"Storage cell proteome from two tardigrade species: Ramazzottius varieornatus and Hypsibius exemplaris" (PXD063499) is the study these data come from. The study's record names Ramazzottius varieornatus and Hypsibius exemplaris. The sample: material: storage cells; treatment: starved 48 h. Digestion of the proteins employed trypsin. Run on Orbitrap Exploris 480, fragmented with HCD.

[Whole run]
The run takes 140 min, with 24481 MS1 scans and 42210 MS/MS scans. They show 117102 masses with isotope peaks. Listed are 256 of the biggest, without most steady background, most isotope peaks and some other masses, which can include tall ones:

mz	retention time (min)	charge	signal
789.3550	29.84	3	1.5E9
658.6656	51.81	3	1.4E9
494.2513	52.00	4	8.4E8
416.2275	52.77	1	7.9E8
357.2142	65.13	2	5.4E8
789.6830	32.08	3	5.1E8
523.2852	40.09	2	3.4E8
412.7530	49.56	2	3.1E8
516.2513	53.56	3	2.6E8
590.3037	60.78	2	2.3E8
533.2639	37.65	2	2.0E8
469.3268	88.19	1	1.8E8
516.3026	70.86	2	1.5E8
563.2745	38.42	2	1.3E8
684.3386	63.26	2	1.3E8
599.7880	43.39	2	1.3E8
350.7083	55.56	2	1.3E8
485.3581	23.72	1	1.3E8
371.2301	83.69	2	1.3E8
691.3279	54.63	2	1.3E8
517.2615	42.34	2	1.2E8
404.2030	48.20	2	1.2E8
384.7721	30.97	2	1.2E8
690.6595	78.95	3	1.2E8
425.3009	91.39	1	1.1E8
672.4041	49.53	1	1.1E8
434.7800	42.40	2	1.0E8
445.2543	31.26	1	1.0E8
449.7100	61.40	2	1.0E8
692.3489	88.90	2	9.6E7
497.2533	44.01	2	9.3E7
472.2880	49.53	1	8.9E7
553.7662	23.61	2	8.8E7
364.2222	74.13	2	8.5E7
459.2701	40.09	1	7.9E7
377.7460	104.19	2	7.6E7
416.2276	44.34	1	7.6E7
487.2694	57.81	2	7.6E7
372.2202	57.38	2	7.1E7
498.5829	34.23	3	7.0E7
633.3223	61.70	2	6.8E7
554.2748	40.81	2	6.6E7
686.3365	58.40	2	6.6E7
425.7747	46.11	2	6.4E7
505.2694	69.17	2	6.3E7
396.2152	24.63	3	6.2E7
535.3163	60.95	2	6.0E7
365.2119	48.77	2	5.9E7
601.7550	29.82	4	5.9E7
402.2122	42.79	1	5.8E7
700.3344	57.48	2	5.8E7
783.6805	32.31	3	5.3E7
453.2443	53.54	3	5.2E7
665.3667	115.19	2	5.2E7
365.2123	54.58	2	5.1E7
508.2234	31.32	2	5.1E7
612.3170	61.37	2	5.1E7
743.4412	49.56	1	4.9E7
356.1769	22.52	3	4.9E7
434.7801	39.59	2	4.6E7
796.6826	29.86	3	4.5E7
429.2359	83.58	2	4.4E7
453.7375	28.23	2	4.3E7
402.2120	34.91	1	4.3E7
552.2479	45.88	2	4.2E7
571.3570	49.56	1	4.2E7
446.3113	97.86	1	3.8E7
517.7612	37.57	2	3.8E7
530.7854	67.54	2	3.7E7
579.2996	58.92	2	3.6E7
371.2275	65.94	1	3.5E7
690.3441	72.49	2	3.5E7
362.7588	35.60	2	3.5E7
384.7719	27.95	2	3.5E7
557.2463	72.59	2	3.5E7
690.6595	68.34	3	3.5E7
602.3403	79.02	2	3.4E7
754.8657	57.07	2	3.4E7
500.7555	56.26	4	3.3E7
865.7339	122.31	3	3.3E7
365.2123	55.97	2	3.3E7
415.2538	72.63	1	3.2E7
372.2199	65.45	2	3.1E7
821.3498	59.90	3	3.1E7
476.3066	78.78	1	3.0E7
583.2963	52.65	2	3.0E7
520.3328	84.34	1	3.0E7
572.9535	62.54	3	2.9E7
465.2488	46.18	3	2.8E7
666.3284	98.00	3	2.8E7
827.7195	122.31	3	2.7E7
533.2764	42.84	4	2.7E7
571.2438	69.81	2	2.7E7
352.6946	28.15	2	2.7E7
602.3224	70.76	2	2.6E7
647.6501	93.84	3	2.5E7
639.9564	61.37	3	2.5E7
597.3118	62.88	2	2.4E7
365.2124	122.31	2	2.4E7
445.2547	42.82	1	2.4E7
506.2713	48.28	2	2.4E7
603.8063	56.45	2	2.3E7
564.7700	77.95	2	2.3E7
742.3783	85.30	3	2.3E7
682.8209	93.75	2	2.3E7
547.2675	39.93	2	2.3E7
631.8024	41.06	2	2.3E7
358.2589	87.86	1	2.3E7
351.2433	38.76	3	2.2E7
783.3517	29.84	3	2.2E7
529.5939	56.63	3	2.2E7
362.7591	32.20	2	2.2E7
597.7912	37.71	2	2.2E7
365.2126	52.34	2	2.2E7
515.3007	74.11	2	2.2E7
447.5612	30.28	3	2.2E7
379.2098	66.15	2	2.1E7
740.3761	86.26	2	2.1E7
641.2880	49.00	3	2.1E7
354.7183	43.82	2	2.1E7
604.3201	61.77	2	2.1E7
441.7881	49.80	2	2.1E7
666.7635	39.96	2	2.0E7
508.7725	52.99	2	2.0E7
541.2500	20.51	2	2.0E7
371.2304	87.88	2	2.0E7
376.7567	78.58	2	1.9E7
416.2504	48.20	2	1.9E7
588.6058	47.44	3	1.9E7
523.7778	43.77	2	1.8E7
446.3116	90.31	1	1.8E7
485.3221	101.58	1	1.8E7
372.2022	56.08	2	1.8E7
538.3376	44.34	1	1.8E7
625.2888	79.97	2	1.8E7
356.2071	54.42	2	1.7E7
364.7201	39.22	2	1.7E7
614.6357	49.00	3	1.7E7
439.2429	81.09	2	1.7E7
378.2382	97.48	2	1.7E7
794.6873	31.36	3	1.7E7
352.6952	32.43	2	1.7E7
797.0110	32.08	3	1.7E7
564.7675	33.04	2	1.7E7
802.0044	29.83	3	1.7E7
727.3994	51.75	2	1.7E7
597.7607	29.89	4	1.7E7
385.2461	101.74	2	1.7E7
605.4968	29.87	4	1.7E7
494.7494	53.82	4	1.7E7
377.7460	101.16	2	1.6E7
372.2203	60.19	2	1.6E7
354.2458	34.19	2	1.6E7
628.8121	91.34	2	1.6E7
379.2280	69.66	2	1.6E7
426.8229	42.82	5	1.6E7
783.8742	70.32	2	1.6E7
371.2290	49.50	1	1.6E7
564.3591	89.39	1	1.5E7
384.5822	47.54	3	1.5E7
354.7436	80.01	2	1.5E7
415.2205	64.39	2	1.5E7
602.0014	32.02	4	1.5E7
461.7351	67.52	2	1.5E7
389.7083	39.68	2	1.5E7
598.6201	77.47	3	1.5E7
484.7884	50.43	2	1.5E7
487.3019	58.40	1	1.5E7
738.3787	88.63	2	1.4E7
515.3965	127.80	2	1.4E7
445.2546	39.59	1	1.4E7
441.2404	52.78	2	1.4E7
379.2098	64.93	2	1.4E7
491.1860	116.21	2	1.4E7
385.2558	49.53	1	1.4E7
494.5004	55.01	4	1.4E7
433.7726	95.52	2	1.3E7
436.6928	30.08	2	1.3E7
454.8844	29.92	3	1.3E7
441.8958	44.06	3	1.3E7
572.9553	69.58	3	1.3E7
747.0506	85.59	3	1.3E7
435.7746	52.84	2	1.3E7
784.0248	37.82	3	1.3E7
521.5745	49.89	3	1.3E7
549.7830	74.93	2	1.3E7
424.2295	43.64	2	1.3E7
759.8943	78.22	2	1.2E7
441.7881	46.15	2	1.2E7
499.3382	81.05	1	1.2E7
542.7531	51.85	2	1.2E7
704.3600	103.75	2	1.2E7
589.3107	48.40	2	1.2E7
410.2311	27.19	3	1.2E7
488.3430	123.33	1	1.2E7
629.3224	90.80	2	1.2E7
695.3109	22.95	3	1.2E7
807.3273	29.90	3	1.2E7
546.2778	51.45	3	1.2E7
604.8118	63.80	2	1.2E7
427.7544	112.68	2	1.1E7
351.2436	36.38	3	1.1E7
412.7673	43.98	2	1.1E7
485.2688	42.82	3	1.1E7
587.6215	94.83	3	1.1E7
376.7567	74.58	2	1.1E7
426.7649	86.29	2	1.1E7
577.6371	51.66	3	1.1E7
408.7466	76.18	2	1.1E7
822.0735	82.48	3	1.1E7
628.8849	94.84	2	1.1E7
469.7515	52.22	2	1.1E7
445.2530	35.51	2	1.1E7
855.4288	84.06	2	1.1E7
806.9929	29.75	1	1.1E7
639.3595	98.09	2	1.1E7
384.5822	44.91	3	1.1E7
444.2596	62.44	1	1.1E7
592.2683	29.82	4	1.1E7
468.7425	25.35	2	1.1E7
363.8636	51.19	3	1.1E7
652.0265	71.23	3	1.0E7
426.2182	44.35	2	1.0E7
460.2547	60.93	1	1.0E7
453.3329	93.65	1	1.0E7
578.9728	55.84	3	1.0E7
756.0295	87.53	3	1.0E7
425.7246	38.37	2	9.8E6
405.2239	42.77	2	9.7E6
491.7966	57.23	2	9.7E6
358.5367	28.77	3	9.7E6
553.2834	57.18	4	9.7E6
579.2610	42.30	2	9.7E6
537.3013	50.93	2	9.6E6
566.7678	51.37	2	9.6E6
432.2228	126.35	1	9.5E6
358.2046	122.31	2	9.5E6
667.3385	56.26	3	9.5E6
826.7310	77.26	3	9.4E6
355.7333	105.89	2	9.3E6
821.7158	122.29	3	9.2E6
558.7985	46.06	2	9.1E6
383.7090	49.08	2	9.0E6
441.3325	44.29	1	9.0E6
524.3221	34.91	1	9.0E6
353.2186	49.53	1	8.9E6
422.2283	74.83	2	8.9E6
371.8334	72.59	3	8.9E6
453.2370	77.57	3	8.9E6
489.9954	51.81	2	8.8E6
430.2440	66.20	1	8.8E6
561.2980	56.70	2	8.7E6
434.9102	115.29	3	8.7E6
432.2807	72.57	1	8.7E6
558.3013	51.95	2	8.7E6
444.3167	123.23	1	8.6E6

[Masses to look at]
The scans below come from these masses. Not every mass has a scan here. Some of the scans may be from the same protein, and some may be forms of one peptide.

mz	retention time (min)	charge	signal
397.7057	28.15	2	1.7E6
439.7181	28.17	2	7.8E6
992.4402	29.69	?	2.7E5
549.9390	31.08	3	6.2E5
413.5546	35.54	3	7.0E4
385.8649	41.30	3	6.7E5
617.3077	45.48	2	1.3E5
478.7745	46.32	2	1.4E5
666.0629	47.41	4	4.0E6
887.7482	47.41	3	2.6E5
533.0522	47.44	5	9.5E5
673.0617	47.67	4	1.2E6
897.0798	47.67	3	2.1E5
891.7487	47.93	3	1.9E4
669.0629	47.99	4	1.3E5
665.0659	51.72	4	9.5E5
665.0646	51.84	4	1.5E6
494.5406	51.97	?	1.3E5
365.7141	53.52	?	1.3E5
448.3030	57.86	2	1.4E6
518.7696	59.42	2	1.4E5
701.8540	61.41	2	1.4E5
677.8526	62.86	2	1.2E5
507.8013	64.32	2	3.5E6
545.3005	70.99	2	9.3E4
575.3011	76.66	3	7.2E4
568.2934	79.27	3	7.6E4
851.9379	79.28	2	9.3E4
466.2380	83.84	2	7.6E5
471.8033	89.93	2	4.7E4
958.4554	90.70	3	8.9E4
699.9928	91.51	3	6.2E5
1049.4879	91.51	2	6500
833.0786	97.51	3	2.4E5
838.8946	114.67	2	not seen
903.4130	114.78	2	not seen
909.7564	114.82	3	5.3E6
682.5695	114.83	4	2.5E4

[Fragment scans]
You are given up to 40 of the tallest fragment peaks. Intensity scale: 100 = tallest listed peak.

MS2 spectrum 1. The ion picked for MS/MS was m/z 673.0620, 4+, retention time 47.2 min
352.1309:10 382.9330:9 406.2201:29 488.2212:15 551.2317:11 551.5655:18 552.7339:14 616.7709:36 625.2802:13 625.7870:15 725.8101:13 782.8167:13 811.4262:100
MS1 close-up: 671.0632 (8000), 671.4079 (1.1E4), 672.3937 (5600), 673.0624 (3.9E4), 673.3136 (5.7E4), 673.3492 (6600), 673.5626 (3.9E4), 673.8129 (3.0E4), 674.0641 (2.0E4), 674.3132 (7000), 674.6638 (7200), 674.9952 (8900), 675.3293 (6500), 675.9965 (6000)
Best candidate: HATPHSQTDEQW[Dioxidation]NSQVPEINNPK [possible]
From: Vitellogenin-6 (BV898_04117, A0A1W0X3L9), if the peptide is right
Peak annotations: 406.2201 [y7²⁺], 488.2212 [b9²⁺], 551.2317 [b14³⁺], 551.5655 [b14³⁺ 13C], 552.7339 [b10²⁺], 616.7709 [b11²⁺], 725.8101 [b12²⁺], 782.8167 [b13²⁺], 811.4262 [y7]

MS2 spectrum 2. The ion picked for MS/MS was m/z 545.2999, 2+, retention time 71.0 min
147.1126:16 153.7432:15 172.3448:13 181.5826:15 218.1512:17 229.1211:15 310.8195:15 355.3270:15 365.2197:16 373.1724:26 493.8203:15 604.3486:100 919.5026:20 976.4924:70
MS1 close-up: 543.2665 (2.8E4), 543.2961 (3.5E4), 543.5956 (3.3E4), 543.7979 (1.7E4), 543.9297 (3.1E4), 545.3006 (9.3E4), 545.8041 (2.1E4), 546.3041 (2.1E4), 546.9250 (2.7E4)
Best candidate: LGSDLPAAFAK [confident]
From: Vitellogenin-6 (BV898_08330, A0A1W0WQU7)
Peak annotations: 147.1126 [y1], 218.1512 [y2], 229.1211 [int DL], 365.2197 [y3], 373.1724 [b4], 604.3486 [y6], 919.5026 [y9]

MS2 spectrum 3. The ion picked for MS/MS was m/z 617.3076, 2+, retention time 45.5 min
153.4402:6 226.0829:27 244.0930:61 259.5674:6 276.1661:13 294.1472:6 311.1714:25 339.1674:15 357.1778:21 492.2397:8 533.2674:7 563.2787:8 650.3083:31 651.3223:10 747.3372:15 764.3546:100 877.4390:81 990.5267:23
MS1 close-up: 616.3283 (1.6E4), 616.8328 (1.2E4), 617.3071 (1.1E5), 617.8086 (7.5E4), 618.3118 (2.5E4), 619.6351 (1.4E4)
Best candidate: ENIINSASETR [confident]
From: Vitellogenin-6 (BV898_08330, A0A1W0WQU7)
Peak annotations: 226.0829 [b2-H2O], 244.0930 [b2], 276.1661 [y2], 339.1674 [b3-H2O], 357.1778 [b3], 492.2397 [y4], 563.2787 [y5], 650.3083 [y6], 764.3546 [y7], 877.4390 [y8], 990.5267 [y9]

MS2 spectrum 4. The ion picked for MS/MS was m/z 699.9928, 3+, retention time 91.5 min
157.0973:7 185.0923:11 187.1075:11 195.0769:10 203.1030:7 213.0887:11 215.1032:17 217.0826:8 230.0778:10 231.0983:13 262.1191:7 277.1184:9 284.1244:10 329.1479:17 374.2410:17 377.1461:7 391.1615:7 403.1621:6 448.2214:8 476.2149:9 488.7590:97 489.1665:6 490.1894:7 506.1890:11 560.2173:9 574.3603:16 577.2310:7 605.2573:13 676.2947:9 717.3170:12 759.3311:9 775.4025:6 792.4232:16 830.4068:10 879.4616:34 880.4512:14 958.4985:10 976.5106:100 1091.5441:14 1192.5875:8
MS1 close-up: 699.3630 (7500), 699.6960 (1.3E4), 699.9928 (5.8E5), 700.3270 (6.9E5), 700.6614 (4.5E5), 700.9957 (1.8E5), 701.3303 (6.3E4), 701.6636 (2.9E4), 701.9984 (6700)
Best candidate: VDNFEATETDPSW[Dioxidation]SINIK [probable]
From: Vitellogenin-6 (BV898_04117, A0A1W0X3L9)
Peak annotations: 157.0973 [int PS-CO], 185.0923 [int PS], 187.1075 [a2], 203.1030 [int TE-CO], 213.0887 [int DP], 215.1032 [b2], 217.0826 [int TD], 230.0778 [int DN], 231.0983 [int TE], 262.1191 [int NF], 277.1184 [int FE], 329.1479 [b3], 374.2410 [y3], 377.1461 [int DNF], 391.1615 [int NFE], 403.1621 [int PSW[Dioxidation]], 448.2214 [a4], 476.2149 [b4], 488.7590 [y8²⁺], 506.1890 [int DNFE], 574.3603 [y5], 605.2573 [b5], 676.2947 [b6], 717.3170 [int PSW[Dioxidation]SIN], 759.3311 [b7-H2O], 775.4025 [y6-NH3], 792.4232 [y6], 879.4616 [y7], 958.4985 [y8-H2O], 976.5106 [y8], 1091.5441 [y9], 1192.5875 [y10]

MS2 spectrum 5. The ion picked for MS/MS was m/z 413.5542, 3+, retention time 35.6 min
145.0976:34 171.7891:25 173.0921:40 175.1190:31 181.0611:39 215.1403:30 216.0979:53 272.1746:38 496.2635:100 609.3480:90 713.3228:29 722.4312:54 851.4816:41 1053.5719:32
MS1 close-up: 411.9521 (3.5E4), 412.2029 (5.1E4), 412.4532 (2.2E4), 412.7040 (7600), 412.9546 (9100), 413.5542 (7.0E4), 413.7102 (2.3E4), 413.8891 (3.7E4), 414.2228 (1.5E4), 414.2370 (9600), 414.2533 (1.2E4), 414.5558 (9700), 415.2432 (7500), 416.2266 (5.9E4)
Best candidate: SQTAEILSHPR [confident]
From: Vitellogenin-6 (BV898_08330, A0A1W0WQU7)
Peak annotations: 145.0976 [int TA-CO], 173.0921 [int TA], 175.1190 [y1], 216.0979 [b2], 272.1746 [y2], 496.2635 [y4], 609.3480 [y5], 722.4312 [y6], 851.4816 [y7]

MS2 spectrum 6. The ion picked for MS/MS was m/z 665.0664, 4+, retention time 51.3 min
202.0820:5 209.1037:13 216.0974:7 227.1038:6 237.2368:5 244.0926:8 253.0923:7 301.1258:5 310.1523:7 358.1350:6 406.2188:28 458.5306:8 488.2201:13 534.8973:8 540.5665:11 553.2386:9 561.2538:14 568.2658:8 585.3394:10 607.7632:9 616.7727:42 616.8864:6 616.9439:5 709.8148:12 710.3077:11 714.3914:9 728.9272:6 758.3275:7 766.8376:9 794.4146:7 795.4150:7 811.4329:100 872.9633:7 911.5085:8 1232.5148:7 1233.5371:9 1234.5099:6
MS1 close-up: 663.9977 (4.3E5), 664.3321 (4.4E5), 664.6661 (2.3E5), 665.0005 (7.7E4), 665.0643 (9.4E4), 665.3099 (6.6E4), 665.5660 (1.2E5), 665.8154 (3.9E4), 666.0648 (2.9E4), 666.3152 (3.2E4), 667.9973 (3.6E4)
Best candidate: HATPHSQTDEQWNSQVPEINNPK [probable]
From: Vitellogenin-6 (BV898_04117, A0A1W0X3L9)
Peak annotations: 202.0820 [int NS], 209.1037 [b2], 216.0974 [int SQ], 227.1038 [int PE], 310.1523 [b3], 406.2188 [y7²⁺], 488.2201 [b9²⁺], 540.5665 [b14³⁺], 585.3394 [y5], 607.7632 [b11-H2O²⁺], 616.7727 [b11²⁺], 709.8148 [b12²⁺], 714.3914 [y6], 758.3275 [b13-NH3²⁺], 766.8376 [b13²⁺], 794.4146 [y7-NH3], 795.4150 [y7-NH3 13C], 811.4329 [y7], 1232.5148 [b11]

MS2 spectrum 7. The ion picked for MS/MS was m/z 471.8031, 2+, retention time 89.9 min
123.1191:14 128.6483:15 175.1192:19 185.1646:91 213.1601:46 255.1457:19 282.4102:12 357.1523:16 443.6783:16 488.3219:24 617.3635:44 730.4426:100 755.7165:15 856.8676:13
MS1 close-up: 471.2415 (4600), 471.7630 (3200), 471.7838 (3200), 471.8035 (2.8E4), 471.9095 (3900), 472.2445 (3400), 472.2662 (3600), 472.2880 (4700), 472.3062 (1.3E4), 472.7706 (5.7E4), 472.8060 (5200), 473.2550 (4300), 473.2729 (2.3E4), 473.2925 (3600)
Best candidate: LVIELLSR [probable]
From: Vitellogenin-6 (BV898_08330, A0A1W0WQU7)
Peak annotations: 175.1192 [y1], 185.1646 [a2], 213.1601 [b2], 488.3219 [y4], 617.3635 [y5], 730.4426 [y6]

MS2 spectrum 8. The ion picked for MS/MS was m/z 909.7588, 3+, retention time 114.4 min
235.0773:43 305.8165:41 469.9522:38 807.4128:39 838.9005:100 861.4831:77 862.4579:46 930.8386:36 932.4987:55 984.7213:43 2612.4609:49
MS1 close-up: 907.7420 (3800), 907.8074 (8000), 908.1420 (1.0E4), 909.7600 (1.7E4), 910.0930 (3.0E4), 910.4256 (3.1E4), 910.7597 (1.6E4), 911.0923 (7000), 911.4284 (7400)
Best candidate: SM[Oxidation]IQLDAFEPM[Oxidation]QEQDAPFEEVLK [possible]
From: Vitellogenin-6 (BV898_04117, A0A1W0X3L9), if the peptide is right
Peak annotations: 235.0773 [b2], 838.9005 [y14²⁺], 861.4831 [y7], 932.4987 [y8]

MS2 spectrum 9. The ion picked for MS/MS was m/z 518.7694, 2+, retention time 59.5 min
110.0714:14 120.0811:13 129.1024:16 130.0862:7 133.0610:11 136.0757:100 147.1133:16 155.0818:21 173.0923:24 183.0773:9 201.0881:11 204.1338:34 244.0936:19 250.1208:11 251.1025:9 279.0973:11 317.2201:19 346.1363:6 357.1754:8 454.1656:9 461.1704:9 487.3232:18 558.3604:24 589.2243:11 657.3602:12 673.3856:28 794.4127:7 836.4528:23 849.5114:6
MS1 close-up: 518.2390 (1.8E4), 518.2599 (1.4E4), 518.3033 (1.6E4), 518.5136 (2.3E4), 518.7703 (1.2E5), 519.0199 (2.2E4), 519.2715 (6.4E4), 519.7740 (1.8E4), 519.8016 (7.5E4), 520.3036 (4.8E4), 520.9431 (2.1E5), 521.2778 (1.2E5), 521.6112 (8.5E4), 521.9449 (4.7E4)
Best candidate: EAYDAGLIGK [confident]
From: NADH dehydrogenase [ubiquinone] flavoprotein 1, mitochondrial (BV898_06169, A0A1W0WXF6)
Peak annotations: 129.1024 [y1-H2O], 130.0862 [y1-NH3], 136.0757 [imm. Y], 147.1133 [y1], 173.0923 [a2], 183.0773 [b2-H2O], 201.0881 [b2], 204.1338 [y2], 244.0936 [int DAG], 251.1025 [int YD-CO], 279.0973 [int YD], 317.2201 [y3], 346.1363 [b3-H2O], 357.1754 [int DAGL], 461.1704 [b4-H2O], 487.3232 [y5], 558.3604 [y6], 589.2243 [b6-H2O], 673.3856 [y7], 836.4528 [y8]

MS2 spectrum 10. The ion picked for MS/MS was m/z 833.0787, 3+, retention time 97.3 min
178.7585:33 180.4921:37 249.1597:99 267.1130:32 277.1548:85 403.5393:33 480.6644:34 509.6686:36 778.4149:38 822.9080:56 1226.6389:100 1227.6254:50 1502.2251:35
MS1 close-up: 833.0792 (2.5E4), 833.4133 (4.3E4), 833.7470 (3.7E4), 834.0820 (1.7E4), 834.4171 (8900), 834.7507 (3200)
Best candidate: YLYDGQILTGM[Oxidation]PDVHLQFAGSR [possible]
From: Vitellogenin-6 (BV898_04117, A0A1W0X3L9), if the peptide is right
Peak annotations: 249.1597 [a2], 277.1548 [b2], 778.4149 [y7], 822.9080 [y15²⁺], 1226.6389 [y11]

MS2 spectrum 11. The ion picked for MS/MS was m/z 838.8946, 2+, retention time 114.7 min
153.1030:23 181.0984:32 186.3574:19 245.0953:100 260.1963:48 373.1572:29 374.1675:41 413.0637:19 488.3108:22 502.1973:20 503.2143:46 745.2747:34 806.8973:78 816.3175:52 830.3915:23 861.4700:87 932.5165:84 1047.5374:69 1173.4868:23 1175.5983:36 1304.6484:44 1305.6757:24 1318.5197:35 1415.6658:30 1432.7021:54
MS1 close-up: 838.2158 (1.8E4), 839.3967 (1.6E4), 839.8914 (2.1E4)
Best candidate: PM[Oxidation]QEQDAPFEEVLK [probable]
From: Vitellogenin-6 (BV898_04117, A0A1W0X3L9)
Peak annotations: 181.0984 [b2-CH4SO], 245.0953 [b2], 260.1963 [y2], 373.1572 [b3], 488.3108 [y4], 502.1973 [b4], 503.2143 [int PFEE], 745.2747 [b6], 806.8973 [parent-CH4SO²⁺], 816.3175 [b7], 830.3915 [parent-NH3²⁺], 861.4700 [y7], 932.5165 [y8], 1047.5374 [y9], 1175.5983 [y10], 1304.6484 [y11], 1318.5197 [b11], 1415.6658 [y12-NH3], 1432.7021 [y12]

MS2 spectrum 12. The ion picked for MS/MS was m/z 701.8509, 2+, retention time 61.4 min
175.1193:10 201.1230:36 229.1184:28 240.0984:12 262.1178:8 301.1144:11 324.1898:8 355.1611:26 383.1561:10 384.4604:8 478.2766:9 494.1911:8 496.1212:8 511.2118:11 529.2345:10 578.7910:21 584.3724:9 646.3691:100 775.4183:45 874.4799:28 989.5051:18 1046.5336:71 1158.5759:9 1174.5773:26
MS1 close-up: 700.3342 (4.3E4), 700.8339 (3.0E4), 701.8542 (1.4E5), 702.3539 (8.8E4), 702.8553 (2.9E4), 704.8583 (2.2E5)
Best candidate: VEQGDVEPAGFVR [confident]
From: Carboxypeptidase (BV898_03125, A0A1W0X6C6)
Peak annotations: 175.1193 [y1], 201.1230 [a2], 229.1184 [b2], 301.1144 [int QGD], 355.1611 [int EPAG], 478.2766 [y4], 511.2118 [b5-H2O], 529.2345 [b5], 578.7910 [y11-H2O²⁺], 646.3691 [y6], 775.4183 [y7], 874.4799 [y8], 989.5051 [y9], 1046.5336 [y10], 1174.5773 [y11]

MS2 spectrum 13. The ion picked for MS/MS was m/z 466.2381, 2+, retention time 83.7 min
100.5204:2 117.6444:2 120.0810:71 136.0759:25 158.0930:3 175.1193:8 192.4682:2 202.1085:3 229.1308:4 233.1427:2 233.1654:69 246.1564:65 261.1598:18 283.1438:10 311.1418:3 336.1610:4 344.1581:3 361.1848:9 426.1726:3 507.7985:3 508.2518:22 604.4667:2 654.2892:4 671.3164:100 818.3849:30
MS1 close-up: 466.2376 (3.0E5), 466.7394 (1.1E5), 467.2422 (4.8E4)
Best candidate: LFYFDAR [confident]
From: glutathione transferase (BV898_12585, A0A1W0WD67)
Peak annotations: 120.0810 [imm. F], 136.0759 [imm. Y], 158.0930 [y1-NH3], 175.1193 [y1], 229.1308 [y2-NH3], 233.1654 [a2], 246.1564 [y2], 261.1598 [b2], 283.1438 [int FY-CO], 311.1418 [int FY], 336.1610 [y5²⁺], 344.1581 [y3-NH3], 361.1848 [y3], 508.2518 [y4], 654.2892 [y5-NH3], 671.3164 [y5], 818.3849 [y6]

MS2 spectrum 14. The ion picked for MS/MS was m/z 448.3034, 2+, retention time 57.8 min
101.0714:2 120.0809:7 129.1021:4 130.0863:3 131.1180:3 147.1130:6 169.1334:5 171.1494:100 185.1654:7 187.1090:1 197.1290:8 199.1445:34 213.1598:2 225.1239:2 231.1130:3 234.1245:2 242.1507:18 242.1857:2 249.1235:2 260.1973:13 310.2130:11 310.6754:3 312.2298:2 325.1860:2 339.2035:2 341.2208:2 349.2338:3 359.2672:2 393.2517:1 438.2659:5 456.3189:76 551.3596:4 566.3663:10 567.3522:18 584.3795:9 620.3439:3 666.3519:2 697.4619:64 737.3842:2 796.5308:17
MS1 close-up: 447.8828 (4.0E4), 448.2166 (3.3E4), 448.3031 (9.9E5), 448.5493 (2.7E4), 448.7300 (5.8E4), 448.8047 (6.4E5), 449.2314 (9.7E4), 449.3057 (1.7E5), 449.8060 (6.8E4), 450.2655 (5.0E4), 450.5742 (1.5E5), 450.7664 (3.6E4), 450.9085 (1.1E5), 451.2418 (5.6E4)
Best candidate: VVIQPVLK [confident]
From: glutathione transferase (BV898_12585, A0A1W0WD67)
Peak annotations: 101.0714 [imm. Q], 129.1021 [y1-H2O], 130.0863 [y1-NH3], 147.1130 [y1], 169.1334 [int PV-CO], 171.1494 [a2], 185.1654 [int VI-CO], 197.1290 [int PV], 199.1445 [b2], 213.1598 [int VI], 242.1507 [int IQ], 242.1857 [y2-H2O], 260.1973 [y2], 310.2130 [int PVL], 312.2298 [b3], 325.1860 [int QPV], 339.2035 [int IQP], 341.2208 [int VIQ], 349.2338 [y6²⁺], 359.2672 [y3], 456.3189 [y4], 567.3522 [y5-NH3], 584.3795 [y5], 697.4619 [y6], 796.5308 [y7]

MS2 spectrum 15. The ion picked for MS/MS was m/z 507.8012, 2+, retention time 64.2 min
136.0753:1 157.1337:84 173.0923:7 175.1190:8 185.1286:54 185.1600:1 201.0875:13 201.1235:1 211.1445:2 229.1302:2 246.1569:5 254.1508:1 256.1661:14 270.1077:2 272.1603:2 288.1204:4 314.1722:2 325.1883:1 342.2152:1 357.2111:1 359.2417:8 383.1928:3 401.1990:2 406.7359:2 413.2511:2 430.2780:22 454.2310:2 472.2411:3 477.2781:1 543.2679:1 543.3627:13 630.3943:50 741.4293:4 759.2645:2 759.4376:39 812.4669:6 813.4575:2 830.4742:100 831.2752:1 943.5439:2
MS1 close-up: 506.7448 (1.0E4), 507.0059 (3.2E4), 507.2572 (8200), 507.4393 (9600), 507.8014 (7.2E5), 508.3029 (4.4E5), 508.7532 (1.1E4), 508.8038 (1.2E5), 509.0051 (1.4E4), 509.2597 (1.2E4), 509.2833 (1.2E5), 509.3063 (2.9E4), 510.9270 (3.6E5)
Best candidate: ALAESLAIAR [confident]
From: glutathione transferase (BV898_12585, A0A1W0WD67)
Peak annotations: 157.1337 [a2], 173.0923 [int AE-CO], 175.1190 [y1], 185.1286 [b2], 201.0875 [int AE], 201.1235 [int SL], 229.1302 [y2-NH3], 246.1569 [y2], 254.1508 [int SLA-H2O], 256.1661 [b3], 270.1077 [int AES-H2O], 272.1603 [int SLA], 288.1204 [int AES], 314.1722 [int LAE], 342.2152 [y3-NH3], 359.2417 [y3], 406.7359 [y8-H2O²⁺], 413.2511 [y4-NH3], 430.2780 [y4], 454.2310 [b5-H2O], 472.2411 [b5], 543.3627 [y5], 630.3943 [y6], 741.4293 [y7-H2O], 759.4376 [y7], 812.4669 [y8-H2O], 830.4742 [y8]

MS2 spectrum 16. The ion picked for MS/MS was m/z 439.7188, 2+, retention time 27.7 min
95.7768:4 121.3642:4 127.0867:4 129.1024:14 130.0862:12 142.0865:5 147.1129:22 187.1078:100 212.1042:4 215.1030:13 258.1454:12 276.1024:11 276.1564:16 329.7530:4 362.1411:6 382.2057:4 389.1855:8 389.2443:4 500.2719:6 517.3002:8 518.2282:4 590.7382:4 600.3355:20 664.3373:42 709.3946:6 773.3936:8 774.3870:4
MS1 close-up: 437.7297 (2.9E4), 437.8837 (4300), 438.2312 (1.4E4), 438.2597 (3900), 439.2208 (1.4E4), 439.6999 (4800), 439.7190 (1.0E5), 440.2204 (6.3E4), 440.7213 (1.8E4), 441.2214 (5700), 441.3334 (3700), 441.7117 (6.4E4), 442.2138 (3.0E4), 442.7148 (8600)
Best candidate: DVM[Oxidation]QIEK [confident]
From: Vitellogenin-6 (BV898_04117, A0A1W0X3L9)
Peak annotations: 129.1024 [y1-H2O], 130.0862 [y1-NH3], 147.1129 [y1], 187.1078 [a2], 215.1030 [b2], 258.1454 [y2-H2O], 276.1024 [int M[Oxidation]Q], 276.1564 [y2], 362.1411 [b3], 382.2057 [y6²⁺], 389.1855 [int M[Oxidation]QI], 389.2443 [y3], 500.2719 [y4-NH3], 517.3002 [y4], 518.2282 [int M[Oxidation]QIE], 600.3355 [y5-CH4SO], 664.3373 [y5]

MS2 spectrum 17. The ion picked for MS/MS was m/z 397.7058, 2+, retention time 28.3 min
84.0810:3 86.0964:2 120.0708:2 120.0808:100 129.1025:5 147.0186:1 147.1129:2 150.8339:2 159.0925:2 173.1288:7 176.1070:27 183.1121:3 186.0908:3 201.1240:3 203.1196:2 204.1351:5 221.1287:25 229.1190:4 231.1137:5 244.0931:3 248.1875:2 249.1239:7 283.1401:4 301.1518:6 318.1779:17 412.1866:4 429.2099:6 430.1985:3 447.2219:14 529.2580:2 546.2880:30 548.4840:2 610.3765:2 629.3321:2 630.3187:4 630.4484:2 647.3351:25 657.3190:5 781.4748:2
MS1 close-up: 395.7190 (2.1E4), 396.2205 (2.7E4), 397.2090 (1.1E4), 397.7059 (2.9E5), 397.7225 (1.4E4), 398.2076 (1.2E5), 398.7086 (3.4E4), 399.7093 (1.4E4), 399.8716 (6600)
Best candidate: FTVENGK [confident]
From: Vitellogenin-6 (BV898_04117, A0A1W0X3L9)
Peak annotations: 84.0810 [imm. K-NH3], 120.0808 [imm. F], 129.1025 [y1-H2O], 147.1129 [y1], 173.1288 [int TV-CO], 183.1121 [int TV-H2O], 201.1240 [int TV], 204.1351 [y2], 221.1287 [a2], 229.1190 [int VE], 231.1137 [b2-H2O], 244.0931 [int EN], 249.1239 [b2], 301.1518 [y3-NH3], 318.1779 [y3], 429.2099 [y4-H2O], 430.1985 [y4-NH3], 447.2219 [y4], 529.2580 [y5-NH3], 546.2880 [y5], 629.3321 [y6-H2O], 630.3187 [y6-NH3], 647.3351 [y6]

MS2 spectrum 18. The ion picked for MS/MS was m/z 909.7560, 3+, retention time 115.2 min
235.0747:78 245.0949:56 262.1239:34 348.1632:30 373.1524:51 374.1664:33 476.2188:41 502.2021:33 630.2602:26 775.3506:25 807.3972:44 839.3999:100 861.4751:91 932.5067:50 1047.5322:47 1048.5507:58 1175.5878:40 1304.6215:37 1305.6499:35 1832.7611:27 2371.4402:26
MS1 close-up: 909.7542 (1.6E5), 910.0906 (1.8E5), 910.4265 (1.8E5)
Compared with scan 11, this peptide measures about 1050.47 Da heavier. Shared peaks include that scan's y7, y8, y9, y10 and y11.
Best candidate: SM[Oxidation]IQLDAFEPM[Oxidation]QEQDAPFEEVLK [probable]
From: Vitellogenin-6 (BV898_04117, A0A1W0X3L9)
Peak annotations: 235.0747 [b2], 245.0949 [int PM[Oxidation]], 348.1632 [b3], 373.1524 [int PM[Oxidation]Q], 476.2188 [b4], 775.3506 [b7], 861.4751 [y7], 932.5067 [y8], 1047.5322 [y9], 1175.5878 [y10], 1304.6215 [y11]

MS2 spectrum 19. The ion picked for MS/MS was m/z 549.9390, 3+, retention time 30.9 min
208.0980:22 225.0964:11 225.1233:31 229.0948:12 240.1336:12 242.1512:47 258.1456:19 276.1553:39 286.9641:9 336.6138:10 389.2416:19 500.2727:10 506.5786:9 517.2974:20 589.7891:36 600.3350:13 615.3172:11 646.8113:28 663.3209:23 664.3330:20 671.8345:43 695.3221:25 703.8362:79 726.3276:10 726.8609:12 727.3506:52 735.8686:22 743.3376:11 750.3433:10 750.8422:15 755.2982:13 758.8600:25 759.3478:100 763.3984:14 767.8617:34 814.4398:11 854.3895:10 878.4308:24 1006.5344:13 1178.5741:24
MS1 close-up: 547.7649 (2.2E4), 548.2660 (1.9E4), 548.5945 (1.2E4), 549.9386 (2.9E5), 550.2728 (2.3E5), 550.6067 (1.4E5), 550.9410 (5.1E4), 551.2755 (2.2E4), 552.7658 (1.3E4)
Against scan 16, the neutral mass is about 769.37 Da heavier. Recurring here: that scan's y2, y3, y4 and y5.
Best candidate: IQNNGDKDVM[Oxidation]QIEK [confident]
From: Vitellogenin-6 (BV898_04117, A0A1W0X3L9)
Peak annotations: 225.1233 [b2-NH3], 229.0948 [int NN], 242.1512 [b2], 258.1456 [y2-H2O], 276.1553 [y2], 389.2416 [y3], 500.2727 [y4-NH3], 517.2974 [y4], 589.7891 [y10²⁺], 600.3350 [y5-CH4SO], 646.8113 [y11²⁺], 664.3330 [y5], 671.8345 [y12-CH4SO²⁺], 695.3221 [y12-NH3²⁺], 703.8362 [y12²⁺], 758.8600 [y13-H2O²⁺], 759.3478 [y13-NH3²⁺], 763.3984 [y6], 767.8617 [y13²⁺], 878.4308 [y7], 1006.5344 [y8], 1178.5741 [y10]

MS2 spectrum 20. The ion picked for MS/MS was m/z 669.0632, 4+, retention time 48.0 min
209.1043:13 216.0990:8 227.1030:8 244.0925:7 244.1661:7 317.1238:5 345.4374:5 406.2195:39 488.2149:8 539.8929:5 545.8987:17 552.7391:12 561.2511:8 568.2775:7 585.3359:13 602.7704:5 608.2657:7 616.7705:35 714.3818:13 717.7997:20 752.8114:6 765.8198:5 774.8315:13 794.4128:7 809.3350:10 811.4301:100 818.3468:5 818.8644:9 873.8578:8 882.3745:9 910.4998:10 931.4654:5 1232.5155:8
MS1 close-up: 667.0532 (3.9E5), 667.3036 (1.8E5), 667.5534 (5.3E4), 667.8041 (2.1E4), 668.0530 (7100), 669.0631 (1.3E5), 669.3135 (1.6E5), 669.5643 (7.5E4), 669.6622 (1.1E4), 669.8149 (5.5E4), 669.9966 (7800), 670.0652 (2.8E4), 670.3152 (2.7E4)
Compared with scan 6, the neutral mass is about 15.99 Da heavier. Shared peaks include scan 6's b2, b9²⁺, b11, b11²⁺, y5, y6, y7 and y7²⁺. Shifted by that mass, divided by the ion's charge: that scan's b12²⁺ to 717.7997, b13²⁺ to 774.8315, b14³⁺ to 545.8987.
Best candidate: HATPHSQTDEQW[Oxidation]NSQVPEINNPK [probable]
From: Vitellogenin-6 (BV898_04117, A0A1W0X3L9)
Peak annotations: 209.1043 [b2], 216.0990 [int SQ], 227.1030 [int PE], 244.1661 [y2], 317.1238 [int W[Oxidation]N], 406.2195 [y7²⁺], 488.2149 [b9²⁺], 545.8987 [b14³⁺], 552.7391 [b10²⁺], 568.2775 [int PEINN], 585.3359 [y5], 608.2657 [b11-NH3²⁺], 616.7705 [b11²⁺], 714.3818 [y6], 717.7997 [b12²⁺], 765.8198 [b13-H2O²⁺], 774.8315 [b13²⁺], 794.4128 [y7-NH3], 809.3350 [b14-H2O²⁺], 811.4301 [y7], 818.3468 [b14²⁺], 873.8578 [b15-NH3²⁺], 882.3745 [b15²⁺], 910.4998 [y8], 1232.5155 [b11]

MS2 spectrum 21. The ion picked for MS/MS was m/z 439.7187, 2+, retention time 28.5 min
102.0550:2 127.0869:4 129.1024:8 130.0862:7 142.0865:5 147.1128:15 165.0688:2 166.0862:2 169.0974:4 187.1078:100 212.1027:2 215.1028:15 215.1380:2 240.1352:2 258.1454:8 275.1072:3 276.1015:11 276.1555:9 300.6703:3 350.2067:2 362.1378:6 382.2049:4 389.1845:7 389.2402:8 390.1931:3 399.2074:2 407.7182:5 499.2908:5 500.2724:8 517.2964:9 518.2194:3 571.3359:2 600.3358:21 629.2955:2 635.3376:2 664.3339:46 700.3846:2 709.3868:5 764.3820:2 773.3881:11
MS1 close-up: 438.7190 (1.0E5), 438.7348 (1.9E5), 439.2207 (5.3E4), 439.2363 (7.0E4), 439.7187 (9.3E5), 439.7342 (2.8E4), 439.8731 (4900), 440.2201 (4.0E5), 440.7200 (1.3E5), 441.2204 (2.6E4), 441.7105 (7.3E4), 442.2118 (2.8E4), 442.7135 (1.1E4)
Same precursor as scan 16. The peaks in common include that scan's b2, b3, y1, y2, y3, y4, y5 and y6²⁺.
Best candidate: DVM[Oxidation]QIEK [confident]
From: Vitellogenin-6 (BV898_04117, A0A1W0X3L9)
Peak annotations: 102.0550 [imm. E], 129.1024 [y1-H2O], 130.0862 [y1-NH3], 147.1128 [y1], 187.1078 [a2], 215.1028 [b2], 258.1454 [y2-H2O], 276.1015 [int M[Oxidation]Q], 276.1555 [y2], 350.2067 [y6-CH4SO²⁺], 362.1378 [b3], 382.2049 [y6²⁺], 389.1845 [int M[Oxidation]QI], 389.2402 [y3], 407.7182 [parent-CH4SO²⁺], 499.2908 [y4-H2O], 500.2724 [y4-NH3], 517.2964 [y4], 600.3358 [y5-CH4SO], 664.3339 [y5]

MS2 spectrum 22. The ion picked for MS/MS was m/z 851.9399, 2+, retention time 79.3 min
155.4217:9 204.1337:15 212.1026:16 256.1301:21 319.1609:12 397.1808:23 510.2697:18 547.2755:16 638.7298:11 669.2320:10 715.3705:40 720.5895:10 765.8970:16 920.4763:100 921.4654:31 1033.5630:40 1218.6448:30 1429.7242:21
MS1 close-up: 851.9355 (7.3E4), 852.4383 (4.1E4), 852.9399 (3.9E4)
Best candidate: ATTPNGQLPYLEVDGK [confident]
From: glutathione transferase (BV898_12585, A0A1W0WD67)
Peak annotations: 204.1337 [y2], 212.1026 [int PN], 256.1301 [b3-H2O], 319.1609 [y3], 510.2697 [int PNGQL], 547.2755 [y5], 715.3705 [y13²⁺], 765.8970 [y14²⁺], 920.4763 [y8], 1033.5630 [y9], 1218.6448 [y11], 1429.7242 [y13]

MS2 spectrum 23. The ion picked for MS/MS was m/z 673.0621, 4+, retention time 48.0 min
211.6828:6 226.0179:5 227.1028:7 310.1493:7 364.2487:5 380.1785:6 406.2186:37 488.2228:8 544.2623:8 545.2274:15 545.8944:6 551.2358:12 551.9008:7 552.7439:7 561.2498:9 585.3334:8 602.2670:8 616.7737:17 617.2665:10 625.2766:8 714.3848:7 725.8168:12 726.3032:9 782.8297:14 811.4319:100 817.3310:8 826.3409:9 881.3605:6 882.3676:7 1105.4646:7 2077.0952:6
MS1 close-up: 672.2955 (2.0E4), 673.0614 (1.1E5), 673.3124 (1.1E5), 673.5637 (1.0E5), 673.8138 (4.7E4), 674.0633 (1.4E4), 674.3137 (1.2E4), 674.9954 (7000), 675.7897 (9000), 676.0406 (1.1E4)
Relative to scan 6, this peptide measures about 31.98 Da heavier. Shared peaks include scan 6's b3, b9²⁺, b11²⁺, y5, y6, y7 and y7²⁺. Moved by the same mass, divided by the ion's charge: that scan's b12²⁺ to 725.8168, b13²⁺ to 782.8297, b14³⁺ to 551.2358.
Best candidate: HATPHSQTDEQW[Dioxidation]NSQVPEINNPK [probable]
From: Vitellogenin-6 (BV898_04117, A0A1W0X3L9)
Peak annotations: 227.1028 [int PE], 310.1493 [b3], 380.1785 [b7²⁺], 406.2186 [y7²⁺], 488.2228 [b9²⁺], 544.2623 [b5], 551.2358 [b14³⁺], 552.7439 [b10²⁺], 585.3334 [y5], 616.7737 [b11²⁺], 714.3848 [y6], 725.8168 [b12²⁺], 782.8297 [b13²⁺], 811.4319 [y7], 817.3310 [b14-H2O²⁺], 826.3409 [b14²⁺], 881.3605 [b15-H2O²⁺]

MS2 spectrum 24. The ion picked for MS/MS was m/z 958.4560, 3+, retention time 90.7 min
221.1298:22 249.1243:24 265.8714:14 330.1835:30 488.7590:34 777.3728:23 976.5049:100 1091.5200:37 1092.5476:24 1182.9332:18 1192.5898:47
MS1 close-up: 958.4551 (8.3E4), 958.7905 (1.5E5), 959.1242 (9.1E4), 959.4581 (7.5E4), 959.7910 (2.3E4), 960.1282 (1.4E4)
Best candidate: FTVENGKVDNFEATETDPSW[Dioxidation]SINIK [unlikely]
From: Vitellogenin-6 (BV898_04117, A0A1W0X3L9), if the peptide is right
Peak annotations: 221.1298 [a2], 249.1243 [b2], 330.1835 [b3-H2O], 488.7590 [y8²⁺], 976.5049 [y8], 1091.5200 [y9], 1192.5898 [y10]

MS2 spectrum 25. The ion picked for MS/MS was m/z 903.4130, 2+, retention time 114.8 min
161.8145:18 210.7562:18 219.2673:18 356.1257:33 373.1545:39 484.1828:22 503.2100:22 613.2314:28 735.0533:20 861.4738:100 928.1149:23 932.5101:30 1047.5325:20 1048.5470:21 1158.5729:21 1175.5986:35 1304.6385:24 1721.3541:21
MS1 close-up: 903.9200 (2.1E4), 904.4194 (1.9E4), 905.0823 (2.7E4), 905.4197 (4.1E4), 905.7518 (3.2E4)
Relative to scan 11, the neutral mass is about 129.04 Da heavier. The peaks in common include scan 11's y7, y8, y9, y10 and y11.
Best candidate: EPM[Oxidation]QEQDAPFEEVLK [probable]
From: Vitellogenin-6 (BV898_04117, A0A1W0X3L9)
Peak annotations: 356.1257 [b3-H2O], 373.1545 [int PM[Oxidation]Q], 484.1828 [b4-H2O], 613.2314 [b5-H2O], 861.4738 [y7], 932.5101 [y8], 1047.5325 [y9], 1158.5729 [y10-NH3], 1175.5986 [y10], 1304.6385 [y11]

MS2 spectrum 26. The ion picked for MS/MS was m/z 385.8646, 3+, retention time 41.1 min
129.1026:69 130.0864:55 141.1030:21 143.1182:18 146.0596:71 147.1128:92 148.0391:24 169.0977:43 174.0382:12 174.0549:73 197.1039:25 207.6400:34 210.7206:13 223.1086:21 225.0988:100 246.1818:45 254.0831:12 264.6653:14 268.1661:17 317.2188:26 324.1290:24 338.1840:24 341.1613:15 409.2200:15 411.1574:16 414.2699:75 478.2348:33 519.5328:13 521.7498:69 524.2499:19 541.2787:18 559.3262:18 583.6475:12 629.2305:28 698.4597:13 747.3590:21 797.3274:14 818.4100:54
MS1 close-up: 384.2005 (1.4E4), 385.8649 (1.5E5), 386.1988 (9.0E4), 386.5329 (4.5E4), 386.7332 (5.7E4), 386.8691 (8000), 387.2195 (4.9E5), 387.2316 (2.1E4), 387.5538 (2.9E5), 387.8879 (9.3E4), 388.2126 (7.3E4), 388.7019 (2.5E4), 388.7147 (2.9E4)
Best candidate: ISHADW[Dioxidation]PAVK [probable]
From: glutathione transferase (BV898_12585, A0A1W0WD67)
Peak annotations: 129.1026 [y1-H2O], 130.0864 [y1-NH3], 141.1030 [int PA-CO], 147.1128 [y1], 169.0977 [int PA], 197.1039 [int SH-CO], 207.6400 [y4²⁺], 225.0988 [int SH], 246.1818 [y2], 268.1661 [int PAV], 317.2188 [y3], 324.1290 [int HAD], 338.1840 [b3], 409.2200 [b4], 414.2699 [y4], 478.2348 [y8²⁺], 521.7498 [y9²⁺], 524.2499 [b5], 747.3590 [y6], 818.4100 [y7]

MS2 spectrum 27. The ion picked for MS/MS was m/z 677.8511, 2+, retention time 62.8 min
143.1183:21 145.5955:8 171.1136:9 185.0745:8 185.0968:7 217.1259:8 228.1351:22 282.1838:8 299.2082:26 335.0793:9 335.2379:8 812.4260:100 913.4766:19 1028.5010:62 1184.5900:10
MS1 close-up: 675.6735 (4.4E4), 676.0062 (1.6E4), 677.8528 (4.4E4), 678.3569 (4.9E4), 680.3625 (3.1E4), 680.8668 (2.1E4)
Best candidate: GLGVDTPSVDAAPR [probable]
From: Kynurenine formamidase (BV898_14803, A0A9X6NCM9)
Peak annotations: 143.1183 [a2], 171.1136 [b2], 228.1351 [b3], 812.4260 [y8], 913.4766 [y9], 1028.5010 [y10], 1184.5900 [y12]

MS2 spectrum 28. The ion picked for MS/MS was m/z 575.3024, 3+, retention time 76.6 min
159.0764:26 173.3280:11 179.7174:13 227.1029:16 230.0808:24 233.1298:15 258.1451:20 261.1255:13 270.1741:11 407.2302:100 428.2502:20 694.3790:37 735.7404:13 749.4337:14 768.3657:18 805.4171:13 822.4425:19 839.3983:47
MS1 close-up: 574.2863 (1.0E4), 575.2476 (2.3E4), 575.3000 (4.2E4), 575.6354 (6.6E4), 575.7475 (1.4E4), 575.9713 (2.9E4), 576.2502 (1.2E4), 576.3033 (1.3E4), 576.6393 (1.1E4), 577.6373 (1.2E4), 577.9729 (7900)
Best candidate: TGVVAPETFQSTVPYK [probable]
From: von Willebrand factor A domain-containing protein 5A (BV898_19532, A0A9X6RPQ0)
Peak annotations: 159.0764 [b2], 227.1029 [int PE], 233.1298 [int PY-CO], 258.1451 [b3], 261.1255 [int PY], 407.2302 [y3], 428.2502 [b5], 694.3790 [y6], 805.4171 [y7-NH3], 822.4425 [y7]

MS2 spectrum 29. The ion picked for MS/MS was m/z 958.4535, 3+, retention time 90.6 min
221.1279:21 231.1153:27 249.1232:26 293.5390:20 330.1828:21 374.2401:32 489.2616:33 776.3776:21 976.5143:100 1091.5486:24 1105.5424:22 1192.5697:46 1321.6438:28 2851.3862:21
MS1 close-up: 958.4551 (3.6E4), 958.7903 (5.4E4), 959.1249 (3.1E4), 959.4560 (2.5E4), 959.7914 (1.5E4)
Best candidate: FTVENGKVDNFEATETDPSW[Dioxidation]SINIK [unlikely]
From: Vitellogenin-6 (BV898_04117, A0A1W0X3L9), if the peptide is right
Peak annotations: 221.1279 [a2], 231.1153 [b2-H2O], 249.1232 [b2], 330.1828 [b3-H2O], 374.2401 [y3], 976.5143 [y8], 1091.5486 [y9], 1192.5697 [y10], 1321.6438 [y11]

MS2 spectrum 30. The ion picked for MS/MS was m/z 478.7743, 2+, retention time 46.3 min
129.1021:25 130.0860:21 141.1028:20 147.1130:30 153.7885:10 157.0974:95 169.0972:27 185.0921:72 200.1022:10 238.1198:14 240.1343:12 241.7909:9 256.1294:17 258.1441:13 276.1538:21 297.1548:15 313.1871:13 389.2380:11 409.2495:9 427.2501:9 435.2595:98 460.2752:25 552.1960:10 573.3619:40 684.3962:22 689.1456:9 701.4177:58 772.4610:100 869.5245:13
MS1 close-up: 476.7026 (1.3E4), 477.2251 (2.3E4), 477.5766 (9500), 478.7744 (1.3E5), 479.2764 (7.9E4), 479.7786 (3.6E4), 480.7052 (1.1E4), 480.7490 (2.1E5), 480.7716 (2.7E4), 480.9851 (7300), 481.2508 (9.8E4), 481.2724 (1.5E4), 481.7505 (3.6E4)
Best candidate: SPAQLALEK [confident]
From: Vitellogenin-6 (BV898_08330, A0A1W0WQU7)
Peak annotations: 129.1021 [y1-H2O], 130.0860 [y1-NH3], 141.1028 [int PA-CO], 147.1130 [y1], 157.0974 [a2], 169.0972 [int PA], 185.0921 [b2], 200.1022 [int AQ], 238.1198 [b3-H2O], 256.1294 [b3], 258.1441 [y2-H2O], 276.1538 [y2], 297.1548 [int PAQ], 313.1871 [int AQL], 389.2380 [y3], 435.2595 [y8²⁺], 460.2752 [y4], 573.3619 [y5], 684.3962 [y6-NH3], 701.4177 [y6], 772.4610 [y7], 869.5245 [y8]

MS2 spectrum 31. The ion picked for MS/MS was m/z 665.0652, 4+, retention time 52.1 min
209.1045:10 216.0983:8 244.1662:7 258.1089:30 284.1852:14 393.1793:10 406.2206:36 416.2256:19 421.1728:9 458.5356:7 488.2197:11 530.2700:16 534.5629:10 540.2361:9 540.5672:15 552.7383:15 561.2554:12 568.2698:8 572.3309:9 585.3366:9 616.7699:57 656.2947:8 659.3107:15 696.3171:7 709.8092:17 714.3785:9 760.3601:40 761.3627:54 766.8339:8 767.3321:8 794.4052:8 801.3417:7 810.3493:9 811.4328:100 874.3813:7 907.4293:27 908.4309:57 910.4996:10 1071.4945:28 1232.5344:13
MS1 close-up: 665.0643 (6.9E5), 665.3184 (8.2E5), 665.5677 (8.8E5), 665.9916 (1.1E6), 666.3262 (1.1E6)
Same precursor as scan 6. The peaks in common include scan 6's b11²⁺, b12²⁺, b13²⁺, b14³⁺, y5, y6, y7 and y7²⁺.
Best candidate: HATPHSQTDEQWNSQVPEINNPK [confident]
From: Vitellogenin-6 (BV898_04117, A0A1W0X3L9)
Peak annotations: 209.1045 [b2], 216.0983 [int SQ], 244.1662 [y2], 258.1089 [int EQ], 406.2206 [y7²⁺], 488.2197 [b9²⁺], 540.5672 [b14³⁺], 552.7383 [b10²⁺], 568.2698 [int PEINN], 585.3366 [y5], 616.7699 [b11²⁺], 709.8092 [b12²⁺], 714.3785 [y6], 766.8339 [b13²⁺], 767.3321 [b13²⁺ 13C], 794.4052 [y7-NH3], 801.3417 [b14-H2O²⁺], 810.3493 [b14²⁺], 811.4328 [y7], 874.3813 [b15²⁺], 910.4996 [y8], 1232.5344 [b11]

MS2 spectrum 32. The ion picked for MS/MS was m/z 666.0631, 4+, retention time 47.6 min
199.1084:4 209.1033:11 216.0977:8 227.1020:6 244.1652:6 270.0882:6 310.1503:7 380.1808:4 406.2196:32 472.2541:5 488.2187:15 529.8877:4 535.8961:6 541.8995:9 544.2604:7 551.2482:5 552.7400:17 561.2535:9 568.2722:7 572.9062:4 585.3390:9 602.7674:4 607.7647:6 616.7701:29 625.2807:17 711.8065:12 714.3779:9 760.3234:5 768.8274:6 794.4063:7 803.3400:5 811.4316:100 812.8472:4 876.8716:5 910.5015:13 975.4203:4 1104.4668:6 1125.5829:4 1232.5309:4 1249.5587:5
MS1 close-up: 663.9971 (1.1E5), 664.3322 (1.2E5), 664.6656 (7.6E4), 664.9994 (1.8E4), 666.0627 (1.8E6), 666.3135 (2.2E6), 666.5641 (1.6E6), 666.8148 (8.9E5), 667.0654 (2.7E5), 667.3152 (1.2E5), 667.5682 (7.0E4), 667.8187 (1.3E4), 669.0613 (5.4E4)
Against scan 6, this peptide measures about 3.99 Da heavier. The peaks in common include scan 6's b3, b9²⁺, b11, b11²⁺, y5, y6, y7 and y7²⁺. Shifted by that mass, divided by the ion's charge: that scan's b12²⁺ to 711.8065, b13²⁺ to 768.8274, b14³⁺ to 541.8995.
Best candidate: HATPHSQTDEQW[Trp->Kynurenin]NSQVPEINNPK [probable]
From: Vitellogenin-6 (BV898_04117, A0A1W0X3L9)
Peak annotations: 199.1084 [int TP], 209.1033 [b2], 216.0977 [int SQ], 227.1020 [int PE], 244.1652 [y2], 310.1503 [b3], 380.1808 [b7²⁺], 406.2196 [y7²⁺], 472.2541 [y4], 488.2187 [b9²⁺], 541.8995 [b14³⁺], 544.2604 [b5], 552.7400 [b10²⁺], 568.2722 [int PEINN], 585.3390 [y5], 607.7647 [b11-H2O²⁺], 616.7701 [b11²⁺], 711.8065 [b12²⁺], 714.3779 [y6], 760.3234 [b13-NH3²⁺], 768.8274 [b13²⁺], 794.4063 [y7-NH3], 803.3400 [b14-H2O²⁺], 811.4316 [y7], 910.5015 [y8], 975.4203 [b9], 1104.4668 [b10], 1125.5829 [y10], 1232.5309 [b11], 1249.5587 [b22-NH3²⁺]

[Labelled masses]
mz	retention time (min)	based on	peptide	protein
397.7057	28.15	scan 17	FTVENGK	Vitellogenin-6 (A0A1W0X3L9)
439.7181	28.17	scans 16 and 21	DVM[Oxidation]QIEK	Vitellogenin-6 (A0A1W0X3L9)
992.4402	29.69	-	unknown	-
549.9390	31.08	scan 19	IQNNGDKDVM[Oxidation]QIEK	Vitellogenin-6 (A0A1W0X3L9)
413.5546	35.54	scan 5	SQTAEILSHPR	Vitellogenin-6 (A0A1W0WQU7)
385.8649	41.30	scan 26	ISHADW[Dioxidation]PAVK	glutathione transferase (A0A1W0WD67)
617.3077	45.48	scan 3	ENIINSASETR	Vitellogenin-6 (A0A1W0WQU7)
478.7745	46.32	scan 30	SPAQLALEK	Vitellogenin-6 (A0A1W0WQU7)
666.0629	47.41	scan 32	HATPHSQTDEQW[Trp->Kynurenin]NSQVPEINNPK	Vitellogenin-6 (A0A1W0X3L9)
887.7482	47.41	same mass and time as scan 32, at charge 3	HATPHSQTDEQW[Trp->Kynurenin]NSQVPEINNPK	Vitellogenin-6 (A0A1W0X3L9)
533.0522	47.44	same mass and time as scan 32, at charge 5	HATPHSQTDEQW[Trp->Kynurenin]NSQVPEINNPK	Vitellogenin-6 (A0A1W0X3L9)
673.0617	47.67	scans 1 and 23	HATPHSQTDEQW[Dioxidation]NSQVPEINNPK	Vitellogenin-6 (A0A1W0X3L9)
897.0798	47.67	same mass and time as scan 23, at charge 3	HATPHSQTDEQW[Dioxidation]NSQVPEINNPK	Vitellogenin-6 (A0A1W0X3L9)
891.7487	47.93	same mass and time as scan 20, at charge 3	HATPHSQTDEQW[Oxidation]NSQVPEINNPK	Vitellogenin-6 (A0A1W0X3L9)
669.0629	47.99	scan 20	HATPHSQTDEQW[Oxidation]NSQVPEINNPK	Vitellogenin-6 (A0A1W0X3L9)
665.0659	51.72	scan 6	HATPHSQTDEQWNSQVPEINNPK	Vitellogenin-6 (A0A1W0X3L9)
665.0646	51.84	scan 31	HATPHSQTDEQWNSQVPEINNPK	Vitellogenin-6 (A0A1W0X3L9)
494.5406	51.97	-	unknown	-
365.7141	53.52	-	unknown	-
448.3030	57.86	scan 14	VVIQPVLK	glutathione transferase (A0A1W0WD67)
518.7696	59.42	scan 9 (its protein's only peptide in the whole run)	EAYDAGLIGK	NADH dehydrogenase [ubiquinone] flavoprotein 1, mitochondrial (A0A1W0WXF6) (rests on one peptide)
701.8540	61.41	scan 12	VEQGDVEPAGFVR	Carboxypeptidase (A0A1W0X6C6)
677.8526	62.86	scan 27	GLGVDTPSVDAAPR	Kynurenine formamidase (A0A9X6NCM9)
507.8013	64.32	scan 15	ALAESLAIAR	glutathione transferase (A0A1W0WD67)
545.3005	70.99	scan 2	LGSDLPAAFAK	Vitellogenin-6 (A0A1W0WQU7)
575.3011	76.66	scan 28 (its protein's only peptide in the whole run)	TGVVAPETFQSTVPYK	von Willebrand factor A domain-containing protein 5A (A0A9X6RPQ0) (rests on one peptide)
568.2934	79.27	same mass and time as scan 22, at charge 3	ATTPNGQLPYLEVDGK	glutathione transferase (A0A1W0WD67)
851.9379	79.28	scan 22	ATTPNGQLPYLEVDGK	glutathione transferase (A0A1W0WD67)
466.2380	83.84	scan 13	LFYFDAR	glutathione transferase (A0A1W0WD67)
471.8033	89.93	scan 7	LVIELLSR	Vitellogenin-6 (A0A1W0WQU7)
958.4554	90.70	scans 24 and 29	FTVENGKVDNFEATETDPSW[Dioxidation]SINIK (only a guess)	Vitellogenin-6 (A0A1W0X3L9), if the peptide is right
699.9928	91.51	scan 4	VDNFEATETDPSW[Dioxidation]SINIK	Vitellogenin-6 (A0A1W0X3L9)
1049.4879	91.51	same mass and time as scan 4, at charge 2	VDNFEATETDPSW[Dioxidation]SINIK	Vitellogenin-6 (A0A1W0X3L9)
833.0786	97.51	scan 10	YLYDGQILTGM[Oxidation]PDVHLQFAGSR (uncertain)	Vitellogenin-6 (A0A1W0X3L9), if the peptide is right
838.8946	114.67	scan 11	PM[Oxidation]QEQDAPFEEVLK	Vitellogenin-6 (A0A1W0X3L9)
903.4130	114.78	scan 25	EPM[Oxidation]QEQDAPFEEVLK	Vitellogenin-6 (A0A1W0X3L9)
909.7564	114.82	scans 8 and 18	SM[Oxidation]IQLDAFEPM[Oxidation]QEQDAPFEEVLK	Vitellogenin-6 (A0A1W0X3L9)
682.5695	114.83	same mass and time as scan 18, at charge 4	SM[Oxidation]IQLDAFEPM[Oxidation]QEQDAPFEEVLK	Vitellogenin-6 (A0A1W0X3L9)

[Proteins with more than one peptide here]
- Scans 2, 3, 5, 7 and 30: 5 peptides of Vitellogenin-6 (BV898_08330, A0A1W0WQU7). These scans cover residues 178-188, 302-312, 600-607, 1266-1276 and 1387-1395 of its 1876 residues.
- Scans 4, 6, 11, 16, 17, 18, 19, 20, 21, 23, 25, 31 and 32: 8 peptides of Vitellogenin-6 (BV898_04117, A0A1W0X3L9). These scans cover residues 24-46, 88-101, 117-139 and 144-168 of its 1824 residues. Scans 1, 8, 10, 24 and 29 may belong here too.
- Scans 13, 14, 15, 22 and 26: 5 peptides of glutathione transferase (BV898_12585, A0A1W0WD67). These scans cover residues 61-67, 89-124 and 179-186 of its 260 residues.